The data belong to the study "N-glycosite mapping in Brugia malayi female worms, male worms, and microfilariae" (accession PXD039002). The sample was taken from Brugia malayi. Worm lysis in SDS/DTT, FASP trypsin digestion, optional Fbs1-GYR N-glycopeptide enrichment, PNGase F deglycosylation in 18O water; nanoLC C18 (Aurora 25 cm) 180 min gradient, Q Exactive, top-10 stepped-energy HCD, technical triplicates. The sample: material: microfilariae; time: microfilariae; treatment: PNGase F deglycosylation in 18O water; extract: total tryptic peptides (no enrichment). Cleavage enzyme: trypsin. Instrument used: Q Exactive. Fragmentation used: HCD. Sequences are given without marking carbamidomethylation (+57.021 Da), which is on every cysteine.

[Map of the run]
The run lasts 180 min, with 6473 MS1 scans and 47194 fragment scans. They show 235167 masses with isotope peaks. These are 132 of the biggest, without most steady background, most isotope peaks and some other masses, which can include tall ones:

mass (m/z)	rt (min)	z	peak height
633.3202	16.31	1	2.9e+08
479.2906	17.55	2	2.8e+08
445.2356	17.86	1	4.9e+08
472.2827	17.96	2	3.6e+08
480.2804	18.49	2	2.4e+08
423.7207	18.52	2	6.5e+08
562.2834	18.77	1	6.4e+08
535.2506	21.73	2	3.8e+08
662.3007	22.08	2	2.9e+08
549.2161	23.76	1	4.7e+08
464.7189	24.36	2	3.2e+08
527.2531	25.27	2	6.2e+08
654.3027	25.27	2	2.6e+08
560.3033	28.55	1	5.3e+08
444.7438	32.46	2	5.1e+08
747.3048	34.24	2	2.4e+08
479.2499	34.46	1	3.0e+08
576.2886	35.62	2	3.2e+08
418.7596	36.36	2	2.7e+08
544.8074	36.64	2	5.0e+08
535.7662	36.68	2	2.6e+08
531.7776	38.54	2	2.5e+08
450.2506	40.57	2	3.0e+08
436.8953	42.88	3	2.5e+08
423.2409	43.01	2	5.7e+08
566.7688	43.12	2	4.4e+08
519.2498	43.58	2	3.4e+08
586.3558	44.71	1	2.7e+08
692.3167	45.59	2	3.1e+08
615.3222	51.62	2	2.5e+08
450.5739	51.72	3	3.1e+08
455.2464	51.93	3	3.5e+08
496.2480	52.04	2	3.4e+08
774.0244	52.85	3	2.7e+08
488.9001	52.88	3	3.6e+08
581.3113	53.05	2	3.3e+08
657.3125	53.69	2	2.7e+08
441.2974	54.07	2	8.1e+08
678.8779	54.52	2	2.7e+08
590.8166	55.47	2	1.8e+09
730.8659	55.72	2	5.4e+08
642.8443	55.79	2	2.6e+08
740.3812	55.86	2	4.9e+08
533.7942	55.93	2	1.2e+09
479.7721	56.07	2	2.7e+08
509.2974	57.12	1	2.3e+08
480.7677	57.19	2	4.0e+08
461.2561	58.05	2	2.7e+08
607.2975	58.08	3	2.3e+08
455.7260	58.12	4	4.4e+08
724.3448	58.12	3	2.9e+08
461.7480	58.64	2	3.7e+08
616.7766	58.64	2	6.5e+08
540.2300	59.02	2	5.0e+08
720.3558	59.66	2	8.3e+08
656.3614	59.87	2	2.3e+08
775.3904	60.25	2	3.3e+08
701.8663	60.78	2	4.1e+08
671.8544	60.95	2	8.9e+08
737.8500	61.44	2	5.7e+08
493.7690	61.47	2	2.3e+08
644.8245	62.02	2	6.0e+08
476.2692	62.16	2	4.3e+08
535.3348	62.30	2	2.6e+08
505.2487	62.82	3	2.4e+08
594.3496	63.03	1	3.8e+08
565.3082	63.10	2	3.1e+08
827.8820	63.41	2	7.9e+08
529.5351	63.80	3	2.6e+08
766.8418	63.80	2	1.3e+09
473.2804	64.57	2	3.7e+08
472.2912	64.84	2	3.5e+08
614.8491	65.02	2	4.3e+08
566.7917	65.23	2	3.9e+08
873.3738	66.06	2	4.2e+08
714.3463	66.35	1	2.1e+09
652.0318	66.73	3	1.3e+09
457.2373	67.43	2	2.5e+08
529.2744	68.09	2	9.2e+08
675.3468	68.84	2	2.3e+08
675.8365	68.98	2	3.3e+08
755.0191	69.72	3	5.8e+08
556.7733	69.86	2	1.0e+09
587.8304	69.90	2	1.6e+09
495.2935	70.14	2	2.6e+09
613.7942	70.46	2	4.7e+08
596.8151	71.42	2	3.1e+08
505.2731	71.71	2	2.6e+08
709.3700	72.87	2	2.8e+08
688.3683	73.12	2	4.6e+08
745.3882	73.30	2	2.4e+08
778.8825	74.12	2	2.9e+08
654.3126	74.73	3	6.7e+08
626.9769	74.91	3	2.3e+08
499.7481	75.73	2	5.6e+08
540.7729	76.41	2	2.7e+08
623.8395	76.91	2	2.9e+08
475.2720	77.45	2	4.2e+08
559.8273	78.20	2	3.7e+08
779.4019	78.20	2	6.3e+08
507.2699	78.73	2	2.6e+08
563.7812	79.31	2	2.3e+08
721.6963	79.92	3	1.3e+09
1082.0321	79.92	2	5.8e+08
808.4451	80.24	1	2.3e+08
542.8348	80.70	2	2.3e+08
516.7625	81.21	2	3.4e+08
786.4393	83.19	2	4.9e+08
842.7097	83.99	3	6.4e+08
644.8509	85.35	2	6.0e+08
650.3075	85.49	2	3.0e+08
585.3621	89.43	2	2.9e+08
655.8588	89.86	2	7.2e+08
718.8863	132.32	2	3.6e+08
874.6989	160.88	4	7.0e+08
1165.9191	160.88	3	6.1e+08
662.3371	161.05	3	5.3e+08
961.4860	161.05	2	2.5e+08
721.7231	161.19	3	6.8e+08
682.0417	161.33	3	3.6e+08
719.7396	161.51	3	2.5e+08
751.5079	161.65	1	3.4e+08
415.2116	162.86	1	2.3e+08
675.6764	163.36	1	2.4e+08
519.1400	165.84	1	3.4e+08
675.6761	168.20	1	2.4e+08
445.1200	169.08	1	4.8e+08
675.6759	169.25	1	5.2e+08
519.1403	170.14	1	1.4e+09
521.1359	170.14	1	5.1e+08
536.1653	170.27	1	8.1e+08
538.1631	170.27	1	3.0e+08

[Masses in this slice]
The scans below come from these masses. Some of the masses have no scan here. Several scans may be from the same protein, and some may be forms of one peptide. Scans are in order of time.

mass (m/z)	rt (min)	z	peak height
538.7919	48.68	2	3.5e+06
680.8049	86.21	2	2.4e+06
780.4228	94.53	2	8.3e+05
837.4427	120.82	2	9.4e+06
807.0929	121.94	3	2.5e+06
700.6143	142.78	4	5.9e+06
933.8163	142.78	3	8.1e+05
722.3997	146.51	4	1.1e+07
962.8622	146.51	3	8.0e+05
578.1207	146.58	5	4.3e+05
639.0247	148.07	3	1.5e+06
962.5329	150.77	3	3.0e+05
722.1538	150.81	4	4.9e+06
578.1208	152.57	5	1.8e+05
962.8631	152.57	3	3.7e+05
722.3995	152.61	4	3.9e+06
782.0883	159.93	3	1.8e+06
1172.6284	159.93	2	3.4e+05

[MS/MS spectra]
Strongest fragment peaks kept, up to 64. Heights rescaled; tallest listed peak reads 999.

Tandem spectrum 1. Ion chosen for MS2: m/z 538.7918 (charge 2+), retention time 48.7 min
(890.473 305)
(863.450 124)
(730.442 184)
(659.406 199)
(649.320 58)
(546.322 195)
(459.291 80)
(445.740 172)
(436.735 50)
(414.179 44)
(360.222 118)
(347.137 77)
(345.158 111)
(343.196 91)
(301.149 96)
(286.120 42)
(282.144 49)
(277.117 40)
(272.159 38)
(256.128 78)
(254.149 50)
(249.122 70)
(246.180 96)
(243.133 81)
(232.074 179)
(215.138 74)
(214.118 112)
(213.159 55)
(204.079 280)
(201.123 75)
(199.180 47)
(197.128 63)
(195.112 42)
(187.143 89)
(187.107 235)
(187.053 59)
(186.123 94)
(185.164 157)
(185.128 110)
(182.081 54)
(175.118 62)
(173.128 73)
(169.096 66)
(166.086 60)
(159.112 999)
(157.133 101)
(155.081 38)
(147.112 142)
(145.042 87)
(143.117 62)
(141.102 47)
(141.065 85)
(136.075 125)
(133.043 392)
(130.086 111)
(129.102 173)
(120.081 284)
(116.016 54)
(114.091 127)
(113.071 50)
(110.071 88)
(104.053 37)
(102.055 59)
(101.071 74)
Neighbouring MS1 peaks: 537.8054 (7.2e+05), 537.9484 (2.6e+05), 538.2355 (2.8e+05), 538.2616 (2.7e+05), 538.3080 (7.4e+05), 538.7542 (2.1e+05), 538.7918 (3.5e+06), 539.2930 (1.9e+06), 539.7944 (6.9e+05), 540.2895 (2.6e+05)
What it could be:
- SVCALSVNVK: 0.99
Protein: L-lactate dehydrogenase (Bma-ldh-1, A0A0I9N7Y1)
Ions assigned:
ion	m/z
y1-18	129.10
y1-17	130.09
imm. C(cam)	133.04
y1	147.11
AL-28 internal	157.13
a2	159.11
b2-18	169.10
LS-28 internal	173.13
AL internal	185.13
VN-28 internal	186.12
b2	187.11
LS internal	201.12
CA-28 internal	204.08
VN internal	214.12
CA internal	232.07
y2	246.18
ALS-18 internal	254.15
ALS internal	272.16
SVN internal	301.15
y3-17	343.20
CAL internal	345.16
b3	347.14
y3	360.22
y8-18(2+)	436.74
y8(2+)	445.74
y4	459.29
y5	546.32
y6	659.41
y7	730.44
y8	890.47

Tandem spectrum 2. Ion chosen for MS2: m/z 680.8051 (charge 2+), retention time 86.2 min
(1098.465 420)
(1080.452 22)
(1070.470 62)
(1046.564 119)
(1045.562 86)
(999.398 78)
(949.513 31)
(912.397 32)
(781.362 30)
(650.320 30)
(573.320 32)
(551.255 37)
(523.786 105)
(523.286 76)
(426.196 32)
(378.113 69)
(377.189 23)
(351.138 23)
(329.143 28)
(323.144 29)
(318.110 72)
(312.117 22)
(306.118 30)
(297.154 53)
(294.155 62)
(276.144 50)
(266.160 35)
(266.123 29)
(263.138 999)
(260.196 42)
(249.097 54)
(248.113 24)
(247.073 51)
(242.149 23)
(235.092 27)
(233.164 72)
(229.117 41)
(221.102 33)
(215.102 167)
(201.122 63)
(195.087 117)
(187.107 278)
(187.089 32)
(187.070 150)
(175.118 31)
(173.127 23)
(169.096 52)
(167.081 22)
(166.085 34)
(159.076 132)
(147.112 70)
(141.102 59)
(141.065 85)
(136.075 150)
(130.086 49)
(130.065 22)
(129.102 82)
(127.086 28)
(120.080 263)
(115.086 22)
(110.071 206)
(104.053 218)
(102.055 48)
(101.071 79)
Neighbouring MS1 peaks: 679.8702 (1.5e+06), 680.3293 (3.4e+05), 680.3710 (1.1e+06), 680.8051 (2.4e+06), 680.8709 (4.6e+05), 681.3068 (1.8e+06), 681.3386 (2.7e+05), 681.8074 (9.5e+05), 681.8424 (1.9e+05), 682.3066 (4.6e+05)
What it could be:
- GEMMDLQHGVPF: 0.55
- another sequence or form: 0.45
Protein: L-lactate dehydrogenase (Bma-ldh-1, A0A0I9N7Y1), if the peptide is right
Ions assigned:
ion	m/z
imm. Q	101.07
imm. E	102.06
imm. M	104.05
imm. H	110.07
imm. F	120.08
a2	159.08
y1	166.09
b2	187.07
HG internal	195.09
DL-28 internal	201.12
DL internal	229.12
LQ internal	242.15
MD internal	247.07
y2	263.14
QH internal	266.12
HGV internal	294.16
b3	318.11
QHG internal	323.14
MMD internal	378.11
b9	999.40
a10	1070.47
b10-18	1080.45
b10	1098.47

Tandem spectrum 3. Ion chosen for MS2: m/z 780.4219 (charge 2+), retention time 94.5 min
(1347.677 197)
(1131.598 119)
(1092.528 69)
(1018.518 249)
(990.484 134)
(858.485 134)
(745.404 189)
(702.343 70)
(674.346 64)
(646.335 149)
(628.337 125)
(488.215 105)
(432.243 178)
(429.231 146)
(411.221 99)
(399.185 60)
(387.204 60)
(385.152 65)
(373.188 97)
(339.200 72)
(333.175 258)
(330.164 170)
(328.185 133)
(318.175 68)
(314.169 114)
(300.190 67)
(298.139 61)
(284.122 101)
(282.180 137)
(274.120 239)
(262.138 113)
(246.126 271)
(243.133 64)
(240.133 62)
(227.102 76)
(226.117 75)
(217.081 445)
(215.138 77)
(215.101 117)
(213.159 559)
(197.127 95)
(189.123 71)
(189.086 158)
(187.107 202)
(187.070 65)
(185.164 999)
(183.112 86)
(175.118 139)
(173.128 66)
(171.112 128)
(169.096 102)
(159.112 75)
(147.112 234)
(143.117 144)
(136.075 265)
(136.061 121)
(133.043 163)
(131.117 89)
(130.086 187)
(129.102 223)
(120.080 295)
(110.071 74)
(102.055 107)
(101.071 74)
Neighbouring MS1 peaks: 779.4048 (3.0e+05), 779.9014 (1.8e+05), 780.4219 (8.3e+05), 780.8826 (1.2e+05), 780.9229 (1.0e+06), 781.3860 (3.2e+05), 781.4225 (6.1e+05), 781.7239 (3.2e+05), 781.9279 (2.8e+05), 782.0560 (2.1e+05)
What it could be:
- IVSELCLVDVVADK: 0.99
Protein: L-lactate dehydrogenase (Bma-ldh-1, A0A0I9N7Y1)
Ions assigned:
ion	m/z
imm. E	102.06
y1-18	129.10
y1-17	130.09
imm. C(cam)	133.04
VA-28 internal	143.12
y1	147.11
VS-28 internal	159.11
VS-18 internal	169.10
VA internal	171.11
a2	185.16
AD internal	187.07
VS internal	187.11
SE-28 internal	189.09
b2	213.16
VD internal	215.10
EL-28 internal	215.14
SE internal	217.08
EL internal	243.13
LC-28 internal	246.13
y2	262.14
LC internal	274.12
b3-18	282.18
b3	300.19
VDV internal	314.17
LVD internal	328.19
SEL internal	330.16
y3	333.18
CLV internal	373.19
LCL internal	387.20
b4-18	411.22
b4	429.23
y4	432.24
CLVD internal	488.22
y6	646.34
y12(2+)	674.35
b6	702.34
y7	745.40
y8	858.49
y9	1018.52
y10	1131.60
y12	1347.68

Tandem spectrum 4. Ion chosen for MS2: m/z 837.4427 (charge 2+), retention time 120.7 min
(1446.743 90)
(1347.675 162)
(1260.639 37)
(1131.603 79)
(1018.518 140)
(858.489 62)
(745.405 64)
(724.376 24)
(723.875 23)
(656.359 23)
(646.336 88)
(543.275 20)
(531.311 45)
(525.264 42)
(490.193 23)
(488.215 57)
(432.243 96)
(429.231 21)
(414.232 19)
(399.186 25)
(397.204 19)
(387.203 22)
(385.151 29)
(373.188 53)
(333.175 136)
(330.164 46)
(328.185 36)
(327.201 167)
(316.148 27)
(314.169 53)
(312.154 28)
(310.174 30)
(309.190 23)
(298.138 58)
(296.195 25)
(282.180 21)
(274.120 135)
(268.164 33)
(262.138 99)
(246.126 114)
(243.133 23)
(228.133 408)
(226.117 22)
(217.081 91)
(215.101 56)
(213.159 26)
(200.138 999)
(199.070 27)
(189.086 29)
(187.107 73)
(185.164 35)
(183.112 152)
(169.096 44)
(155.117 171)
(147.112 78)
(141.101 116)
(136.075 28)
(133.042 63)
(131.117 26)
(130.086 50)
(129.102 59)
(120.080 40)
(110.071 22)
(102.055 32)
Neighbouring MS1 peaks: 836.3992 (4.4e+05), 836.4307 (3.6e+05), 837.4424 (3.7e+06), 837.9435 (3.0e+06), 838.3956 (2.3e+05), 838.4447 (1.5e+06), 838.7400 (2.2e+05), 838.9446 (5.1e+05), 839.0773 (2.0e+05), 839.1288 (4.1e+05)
Compared with scan 3, this peptide measures about 114.04 Da heavier. Shared peaks include that scan's y3, y4, y6, y7, y8, y9, y10 and y12. Moved by the same mass: that scan's b2 to 327.20 (b3 here), b3 to 414.23 (b4 here), b4 to 543.28 (b5 here).
What it could be:
- NIVSELCLVDVVADK: 0.99
Protein: L-lactate dehydrogenase (Bma-ldh-1, A0A0I9N7Y1)
Ions assigned:
ion	m/z
imm. E	102.06
y1-18	129.10
y1-17	130.09
imm. C(cam)	133.04
y1	147.11
VS-18 internal	169.10
IV-28 internal	185.16
VS internal	187.11
SE-28 internal	189.09
SE-18 internal	199.07
a2	200.14
IV internal	213.16
VD internal	215.10
SE internal	217.08
b2	228.13
EL internal	243.13
LC-28 internal	246.13
y2	262.14
LC internal	274.12
b3-18	309.19
b3-17	310.17
SEL-18 internal	312.15
VDV internal	314.17
y3-17	316.15
b3	327.20
LVD internal	328.19
SEL internal	330.16
y3	333.18
CLV internal	373.19
LCL internal	387.20
b4-17	397.20
b4	414.23
IVSE internal	429.23
y4	432.24
CLVD internal	488.22
SELC internal	490.19
b5-18	525.26
y5	531.31
b5	543.28
y6	646.34
b6	656.36
y13(2+)	723.88
y13(2+) iso1	724.38
y7	745.41
y8	858.49
y9	1018.52
y10	1131.60
y11	1260.64
y12	1347.68
y13	1446.74

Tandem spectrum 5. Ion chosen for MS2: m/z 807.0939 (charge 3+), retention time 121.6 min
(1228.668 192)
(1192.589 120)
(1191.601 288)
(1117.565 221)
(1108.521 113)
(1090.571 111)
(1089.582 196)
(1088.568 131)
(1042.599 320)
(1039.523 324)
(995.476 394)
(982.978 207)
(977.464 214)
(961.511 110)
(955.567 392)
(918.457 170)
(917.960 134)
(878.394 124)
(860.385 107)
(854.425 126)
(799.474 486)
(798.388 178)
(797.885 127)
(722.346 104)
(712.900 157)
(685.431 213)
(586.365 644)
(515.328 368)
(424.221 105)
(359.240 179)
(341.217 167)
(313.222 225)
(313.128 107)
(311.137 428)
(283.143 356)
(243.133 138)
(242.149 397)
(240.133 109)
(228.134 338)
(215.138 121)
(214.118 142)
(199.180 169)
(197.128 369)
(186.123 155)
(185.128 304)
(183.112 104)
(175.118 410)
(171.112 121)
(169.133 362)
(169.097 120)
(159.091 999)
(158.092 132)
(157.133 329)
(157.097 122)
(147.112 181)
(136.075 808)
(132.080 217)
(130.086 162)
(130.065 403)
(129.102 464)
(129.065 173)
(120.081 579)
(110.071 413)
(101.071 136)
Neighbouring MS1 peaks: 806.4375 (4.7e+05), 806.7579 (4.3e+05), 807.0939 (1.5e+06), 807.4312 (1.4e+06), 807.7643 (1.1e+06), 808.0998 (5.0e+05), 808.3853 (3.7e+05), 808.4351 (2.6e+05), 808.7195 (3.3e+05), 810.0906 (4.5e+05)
What it could be:
- IIGEHGDSSVPVWSGVNVAGVALR: 0.90
Protein: L-lactate dehydrogenase (Bma-ldh-1, A0A0I9N7Y1)
Ions assigned:
ion	m/z
imm. H	110.07
y1-17	158.09
imm. W	159.09
y1	175.12
a2	199.18
VAG internal	228.13
GVAL internal	341.22
y3	359.24
y5	515.33
y6	586.37
y7	685.43
y14(2+)	712.90
b7	722.35
y8	799.47
b9-18	878.39
y10	955.57
b10-18	977.46
b10	995.48
y11	1042.60
b12	1191.60
y12	1228.67

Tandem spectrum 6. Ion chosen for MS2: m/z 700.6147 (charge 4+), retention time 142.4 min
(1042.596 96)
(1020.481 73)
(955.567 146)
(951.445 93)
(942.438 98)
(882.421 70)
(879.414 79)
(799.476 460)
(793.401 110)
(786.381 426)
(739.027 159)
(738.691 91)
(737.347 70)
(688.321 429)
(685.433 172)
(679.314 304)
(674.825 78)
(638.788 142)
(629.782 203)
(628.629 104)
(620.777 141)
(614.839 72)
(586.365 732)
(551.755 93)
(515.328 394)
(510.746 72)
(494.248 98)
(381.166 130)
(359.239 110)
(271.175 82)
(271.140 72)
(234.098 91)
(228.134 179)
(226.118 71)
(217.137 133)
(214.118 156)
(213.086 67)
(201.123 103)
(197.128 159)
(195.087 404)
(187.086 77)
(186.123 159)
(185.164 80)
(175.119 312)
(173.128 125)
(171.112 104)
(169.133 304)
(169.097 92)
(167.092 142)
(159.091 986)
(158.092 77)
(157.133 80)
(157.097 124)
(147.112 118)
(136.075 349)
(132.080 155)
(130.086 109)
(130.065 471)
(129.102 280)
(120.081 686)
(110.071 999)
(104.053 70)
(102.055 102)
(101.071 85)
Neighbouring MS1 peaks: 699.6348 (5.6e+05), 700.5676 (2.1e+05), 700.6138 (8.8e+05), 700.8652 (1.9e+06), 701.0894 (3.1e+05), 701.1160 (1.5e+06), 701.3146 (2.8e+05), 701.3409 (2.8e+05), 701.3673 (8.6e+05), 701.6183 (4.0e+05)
Compared with scan 5, this peptide measures about 380.17 Da heavier. Recurring here: scan 5's y1, y3, y5, y6, y7, y8, y10 and y11.
What it could be:
- HGWIIGEHGDSSVPVWSGVNVAGVALR: 0.99
Protein: L-lactate dehydrogenase (Bma-ldh-1, A0A0I9N7Y1)
Ions assigned:
ion	m/z
imm. E	102.06
imm. H	110.07
GV-28 internal	129.10
GV internal	157.10
y1-17	158.09
imm. W	159.09
a2	167.09
VP-28 internal	169.13
IG internal	171.11
y1	175.12
VN-28 internal	186.12
b2	195.09
VP internal	197.13
VN internal	214.12
VAG internal	228.13
GVN internal	271.14
y2-17	271.18
y3	359.24
b3	381.17
b4	494.25
y5	515.33
b10(2+)	551.76
y6	586.37
y12(2+)	614.84
b12-18(2+)	629.78
b12(2+)	638.79
b13-18(2+)	679.31
y7	685.43
b13(2+)	688.32
b21(3+)	738.69
b21(3+) iso1	739.03
b15(2+)	786.38
b7	793.40
y8	799.48
b16(2+)	879.41
b18-18(2+)	942.44
b18(2+)	951.45
y10	955.57
y11	1042.60

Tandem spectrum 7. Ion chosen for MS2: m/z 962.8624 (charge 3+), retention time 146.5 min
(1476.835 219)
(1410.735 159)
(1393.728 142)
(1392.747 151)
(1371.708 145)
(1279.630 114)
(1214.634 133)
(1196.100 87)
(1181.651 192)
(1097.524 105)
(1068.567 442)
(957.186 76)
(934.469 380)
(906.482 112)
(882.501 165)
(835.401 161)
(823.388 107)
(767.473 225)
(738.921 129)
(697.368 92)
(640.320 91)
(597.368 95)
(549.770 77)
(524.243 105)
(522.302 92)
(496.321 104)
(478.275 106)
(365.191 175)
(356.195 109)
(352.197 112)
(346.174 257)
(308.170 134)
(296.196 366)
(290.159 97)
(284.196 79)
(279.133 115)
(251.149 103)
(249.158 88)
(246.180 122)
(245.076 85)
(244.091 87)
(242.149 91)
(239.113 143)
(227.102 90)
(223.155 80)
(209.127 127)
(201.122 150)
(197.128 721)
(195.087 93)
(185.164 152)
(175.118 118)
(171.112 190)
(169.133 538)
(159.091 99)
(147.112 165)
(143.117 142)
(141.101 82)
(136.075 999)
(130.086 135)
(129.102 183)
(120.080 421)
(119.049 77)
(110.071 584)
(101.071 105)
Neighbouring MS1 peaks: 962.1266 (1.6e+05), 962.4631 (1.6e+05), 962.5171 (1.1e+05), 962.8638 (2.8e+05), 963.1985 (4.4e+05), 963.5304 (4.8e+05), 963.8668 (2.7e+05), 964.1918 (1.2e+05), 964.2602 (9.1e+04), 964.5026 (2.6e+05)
What it could be:
- GLHGINQDVYLSLPVVLGEN[+0.9840]GITHIVK: 0.99
Protein: L-lactate dehydrogenase (Bma-ldh-1, A0A0I9N7Y1)
Ions assigned:
ion	m/z
imm. Q	101.07
imm. H	110.07
y1-18	129.10
y1-17	130.09
imm. Y	136.08
a2	143.12
y1	147.11
PV-28 internal	169.13
b2	171.11
HG internal	195.09
PV internal	197.13
LS internal	201.12
LH-28 internal	223.16
TH internal	239.11
QD internal	244.09
EN[+0.9840] internal	245.08
y2	246.18
LH internal	251.15
b3-18	290.16
PVV internal	296.20
b3	308.17
ITH internal	352.20
b4	365.19
b5	478.28
y4	496.32
y5	597.37
b12-18(2+)	640.32
y14(2+)	738.92
y7	767.47
b8	835.40
y8	882.50
b9	934.47
p-17(3+)	957.19
y10	1068.57
b10	1097.52
y11	1181.65
b12-18	1279.63
b13	1410.74
y14	1476.84

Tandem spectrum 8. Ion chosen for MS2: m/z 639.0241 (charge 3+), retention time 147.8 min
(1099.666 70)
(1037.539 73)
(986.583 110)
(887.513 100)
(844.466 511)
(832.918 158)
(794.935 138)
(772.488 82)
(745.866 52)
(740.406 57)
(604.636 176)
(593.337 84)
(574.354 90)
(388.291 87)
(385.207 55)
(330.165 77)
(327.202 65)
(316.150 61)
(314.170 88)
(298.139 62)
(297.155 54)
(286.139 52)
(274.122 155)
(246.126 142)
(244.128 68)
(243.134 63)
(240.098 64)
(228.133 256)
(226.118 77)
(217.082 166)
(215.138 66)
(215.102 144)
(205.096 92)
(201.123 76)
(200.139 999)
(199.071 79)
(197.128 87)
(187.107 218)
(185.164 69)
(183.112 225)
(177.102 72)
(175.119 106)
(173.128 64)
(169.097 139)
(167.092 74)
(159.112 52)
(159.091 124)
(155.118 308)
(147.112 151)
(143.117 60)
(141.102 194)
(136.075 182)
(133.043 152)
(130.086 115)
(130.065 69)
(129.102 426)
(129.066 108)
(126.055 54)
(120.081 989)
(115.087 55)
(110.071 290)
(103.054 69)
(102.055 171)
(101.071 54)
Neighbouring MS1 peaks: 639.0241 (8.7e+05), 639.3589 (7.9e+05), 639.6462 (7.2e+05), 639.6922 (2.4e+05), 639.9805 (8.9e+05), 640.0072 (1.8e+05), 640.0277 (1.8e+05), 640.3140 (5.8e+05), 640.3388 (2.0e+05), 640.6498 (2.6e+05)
Compared with scan 4, the neutral mass is about 241.18 Da heavier. Shared peaks include that scan's b2, b3 and y1. Moved by the same mass: that scan's y3 to 574.35 (y5 here), y5 to 772.49 (y7 here), y6 to 887.51 (y8 here), y7 to 986.58 (y9 here), y8 to 1099.67 (y10 here).
What it could be:
- NIVSELCLVDVVADKLK: 0.99
Protein: L-lactate dehydrogenase (Bma-ldh-1, A0A0I9N7Y1)
Ions assigned:
ion	m/z
imm. E	102.06
y1-18	129.10
y1-17	130.09
imm. C(cam)	133.04
y1	147.11
a2	200.14
b2	228.13
VAD internal	286.14
VSE-18 internal	298.14
VDV internal	314.17
VSE internal	316.15
b3	327.20
SEL internal	330.17
DVVA internal	385.21
y3	388.29
y5	574.35
y7	772.49
y14(2+)	794.94
y15(2+)	844.47
y8	887.51
y9	986.58
y10	1099.67

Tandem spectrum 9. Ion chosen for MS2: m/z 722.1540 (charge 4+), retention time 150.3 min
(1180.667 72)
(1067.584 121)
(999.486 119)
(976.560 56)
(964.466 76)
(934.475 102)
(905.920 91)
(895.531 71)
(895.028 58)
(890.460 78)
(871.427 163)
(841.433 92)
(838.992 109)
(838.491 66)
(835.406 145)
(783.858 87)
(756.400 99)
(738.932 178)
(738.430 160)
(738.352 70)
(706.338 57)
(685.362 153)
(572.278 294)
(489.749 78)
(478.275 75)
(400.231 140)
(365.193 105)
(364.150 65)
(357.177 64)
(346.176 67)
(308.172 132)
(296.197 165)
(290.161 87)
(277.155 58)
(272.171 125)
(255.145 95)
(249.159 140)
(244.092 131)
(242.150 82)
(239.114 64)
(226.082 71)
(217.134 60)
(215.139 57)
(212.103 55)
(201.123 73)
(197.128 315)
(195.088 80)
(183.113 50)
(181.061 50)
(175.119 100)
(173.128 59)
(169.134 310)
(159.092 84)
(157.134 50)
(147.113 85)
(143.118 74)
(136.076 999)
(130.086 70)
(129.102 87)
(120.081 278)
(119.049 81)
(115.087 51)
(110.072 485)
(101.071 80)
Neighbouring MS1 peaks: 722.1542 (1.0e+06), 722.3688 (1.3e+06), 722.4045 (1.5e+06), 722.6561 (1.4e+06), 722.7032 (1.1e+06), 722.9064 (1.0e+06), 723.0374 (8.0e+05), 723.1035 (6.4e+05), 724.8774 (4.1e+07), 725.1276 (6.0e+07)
Against scan 7, this peptide measures about 0.98 Da lighter. The peaks in common include that scan's b3, b4, b5, b8, b9 and y1. Moved by the same mass, divided by the ion's charge: that scan's y10 to 1067.58, y11 to 1180.67, y14(2+) to 738.43.
What it could be:
- GLHGINQDVYLSLPVVLGENGITHIVK: 0.90
Protein: L-lactate dehydrogenase (Bma-ldh-1, A0A0I9N7Y1)
Ions assigned:
ion	m/z
imm. Q	101.07
imm. H	110.07
y1-18	129.10
y1-17	130.09
imm. Y	136.08
a2	143.12
y1	147.11
b3-18	290.16
PVV internal	296.20
b3	308.17
b4	365.19
b5	478.28
y14(2+)	738.43
y14(2+) iso1	738.93
b8	835.41
y16(2+)	838.49
y16(2+) iso1	838.99
y17(2+)	895.03
y17(2+) iso1	895.53
b9	934.48
y18(2+)	976.56
y10	1067.58
y11	1180.67

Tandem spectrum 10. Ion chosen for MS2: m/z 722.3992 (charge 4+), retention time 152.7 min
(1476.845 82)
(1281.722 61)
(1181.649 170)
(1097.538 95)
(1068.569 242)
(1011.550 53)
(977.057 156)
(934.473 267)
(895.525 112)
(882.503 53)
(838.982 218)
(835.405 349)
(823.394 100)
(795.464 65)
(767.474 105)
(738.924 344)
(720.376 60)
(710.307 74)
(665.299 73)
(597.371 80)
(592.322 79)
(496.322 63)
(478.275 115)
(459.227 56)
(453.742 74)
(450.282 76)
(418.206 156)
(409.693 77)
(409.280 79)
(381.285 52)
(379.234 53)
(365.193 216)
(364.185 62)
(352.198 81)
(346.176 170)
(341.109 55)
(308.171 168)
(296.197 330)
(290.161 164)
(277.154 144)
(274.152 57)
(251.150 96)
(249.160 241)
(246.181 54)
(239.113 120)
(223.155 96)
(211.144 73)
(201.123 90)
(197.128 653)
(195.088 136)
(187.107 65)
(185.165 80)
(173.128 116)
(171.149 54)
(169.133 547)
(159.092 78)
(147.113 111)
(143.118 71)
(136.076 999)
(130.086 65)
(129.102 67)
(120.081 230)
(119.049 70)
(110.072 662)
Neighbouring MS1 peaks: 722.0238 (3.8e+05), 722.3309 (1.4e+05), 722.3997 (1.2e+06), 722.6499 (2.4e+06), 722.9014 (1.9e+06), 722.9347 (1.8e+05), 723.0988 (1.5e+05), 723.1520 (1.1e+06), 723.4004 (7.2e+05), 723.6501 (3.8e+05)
Same neutral mass as scan 7, at another charge, but 6 min later. Shared peaks include scan 7's y4, y5, y7, y8, y10, y11, y14 and y14(2+).
What it could be:
- GLHGINQDVYLSLPVVLGEN[+0.9840]GITHIVK: 0.98
Protein: L-lactate dehydrogenase (Bma-ldh-1, A0A0I9N7Y1)
Ions assigned:
ion	m/z
imm. H	110.07
y1-18	129.10
y1-17	130.09
imm. Y	136.08
a2	143.12
y1	147.11
PV-28 internal	169.13
LS-28 internal	173.13
HG internal	195.09
PV internal	197.13
LS internal	201.12
LP internal	211.14
LH-28 internal	223.16
TH internal	239.11
y2	246.18
YL-28 internal	249.16
LH internal	251.15
YL internal	277.15
b3-18	290.16
PVV internal	296.20
b3	308.17
YLS-18 internal	346.18
ITH internal	352.20
YLS internal	364.19
b4	365.19
LPVV internal	409.28
b8-17(2+)	409.69
b8(2+)	418.21
a5	450.28
b9-17(2+)	459.23
b5	478.28
y4	496.32
b6	592.32
y5	597.37
b7	720.38
y14(2+)	738.92
y7	767.47
y15(2+)	795.46
b8	835.41
y16(2+)	838.98
y8	882.50
y17(2+)	895.53
b9	934.47
y18(2+)	977.06
y9	1011.55
y10	1068.57
b10	1097.54
y11	1181.65
y14	1476.85

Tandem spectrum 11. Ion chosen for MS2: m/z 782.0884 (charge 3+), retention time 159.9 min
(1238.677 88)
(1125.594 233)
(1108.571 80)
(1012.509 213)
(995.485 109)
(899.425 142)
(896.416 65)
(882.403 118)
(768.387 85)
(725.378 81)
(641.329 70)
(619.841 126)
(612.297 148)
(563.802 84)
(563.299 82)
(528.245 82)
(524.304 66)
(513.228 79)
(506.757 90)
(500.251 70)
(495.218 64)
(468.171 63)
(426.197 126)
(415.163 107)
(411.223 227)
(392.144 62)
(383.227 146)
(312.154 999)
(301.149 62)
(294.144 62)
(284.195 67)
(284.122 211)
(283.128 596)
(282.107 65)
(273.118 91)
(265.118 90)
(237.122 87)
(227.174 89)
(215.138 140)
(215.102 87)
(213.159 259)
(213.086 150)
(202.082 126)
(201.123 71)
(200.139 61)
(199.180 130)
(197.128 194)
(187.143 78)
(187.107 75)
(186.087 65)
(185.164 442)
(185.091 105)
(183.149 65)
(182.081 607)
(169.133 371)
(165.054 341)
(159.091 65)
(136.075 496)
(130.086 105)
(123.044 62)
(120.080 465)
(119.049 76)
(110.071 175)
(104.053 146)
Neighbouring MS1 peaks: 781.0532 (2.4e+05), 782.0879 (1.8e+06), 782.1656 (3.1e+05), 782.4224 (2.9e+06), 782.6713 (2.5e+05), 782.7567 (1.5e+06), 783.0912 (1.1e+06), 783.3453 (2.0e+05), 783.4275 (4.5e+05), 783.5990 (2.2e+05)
What it could be:
- LVANSPDAMLLIVSNPVDVLTY: 0.90
Protein: L-lactate dehydrogenase (Bma-ldh-1, A0A0I9N7Y1)
Ions assigned:
ion	m/z
imm. M	104.05
imm. Y	136.08
y1	182.08
a2	185.16
b2	213.16
y2-18	265.12
ANS internal	273.12
y2	283.13
PDA internal	284.12
b3	284.20
VSN internal	301.15
PVD internal	312.15
PVDV internal	411.22
PDAM internal	415.16
NPVD internal	426.20
PVDVL internal	524.30
PDAML internal	528.25
PDAMLL internal	641.33
b8	768.39
b9-17	882.40
b9	899.43
b10-17	995.49
b10	1012.51
b11-17	1108.57
b11	1125.59
b12	1238.68

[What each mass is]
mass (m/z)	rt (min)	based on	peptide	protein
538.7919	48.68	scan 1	SVCALSVNVK	Bma-ldh-1
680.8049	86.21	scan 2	GEMMDLQHGVPF (uncertain)	Bma-ldh-1, if the peptide is right
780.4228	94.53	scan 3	IVSELCLVDVVADK	Bma-ldh-1
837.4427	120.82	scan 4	NIVSELCLVDVVADK	Bma-ldh-1
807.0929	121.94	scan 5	IIGEHGDSSVPVWSGVNVAGVALR	Bma-ldh-1
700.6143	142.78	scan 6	HGWIIGEHGDSSVPVWSGVNVAGVALR	Bma-ldh-1
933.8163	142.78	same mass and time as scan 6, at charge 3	HGWIIGEHGDSSVPVWSGVNVAGVALR	Bma-ldh-1
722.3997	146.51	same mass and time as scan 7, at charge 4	GLHGINQDVYLSLPVVLGEN[+0.9840]GITHIVK	Bma-ldh-1
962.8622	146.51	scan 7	GLHGINQDVYLSLPVVLGEN[+0.9840]GITHIVK	Bma-ldh-1
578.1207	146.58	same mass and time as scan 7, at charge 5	GLHGINQDVYLSLPVVLGEN[+0.9840]GITHIVK	Bma-ldh-1
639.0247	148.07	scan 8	NIVSELCLVDVVADKLK	Bma-ldh-1
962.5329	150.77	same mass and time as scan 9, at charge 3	GLHGINQDVYLSLPVVLGENGITHIVK	Bma-ldh-1
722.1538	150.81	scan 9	GLHGINQDVYLSLPVVLGENGITHIVK	Bma-ldh-1
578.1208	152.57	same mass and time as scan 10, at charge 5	GLHGINQDVYLSLPVVLGEN[+0.9840]GITHIVK	Bma-ldh-1
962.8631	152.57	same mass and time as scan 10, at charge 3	GLHGINQDVYLSLPVVLGEN[+0.9840]GITHIVK	Bma-ldh-1
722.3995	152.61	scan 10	GLHGINQDVYLSLPVVLGEN[+0.9840]GITHIVK	Bma-ldh-1
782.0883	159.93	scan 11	LVANSPDAMLLIVSNPVDVLTY	Bma-ldh-1
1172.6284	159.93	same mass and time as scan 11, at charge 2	LVANSPDAMLLIVSNPVDVLTY	Bma-ldh-1

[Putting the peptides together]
- Scans 1, 3, 4, 5, 6, 7, 8, 9, 10 and 11: 8 peptides of L-lactate dehydrogenase (Bma-ldh-1, A0A0I9N7Y1). These scans cover residues 61-77, 142-163, 204-230 and 288-324 of its 352 residues. Scan 2 may belong here too.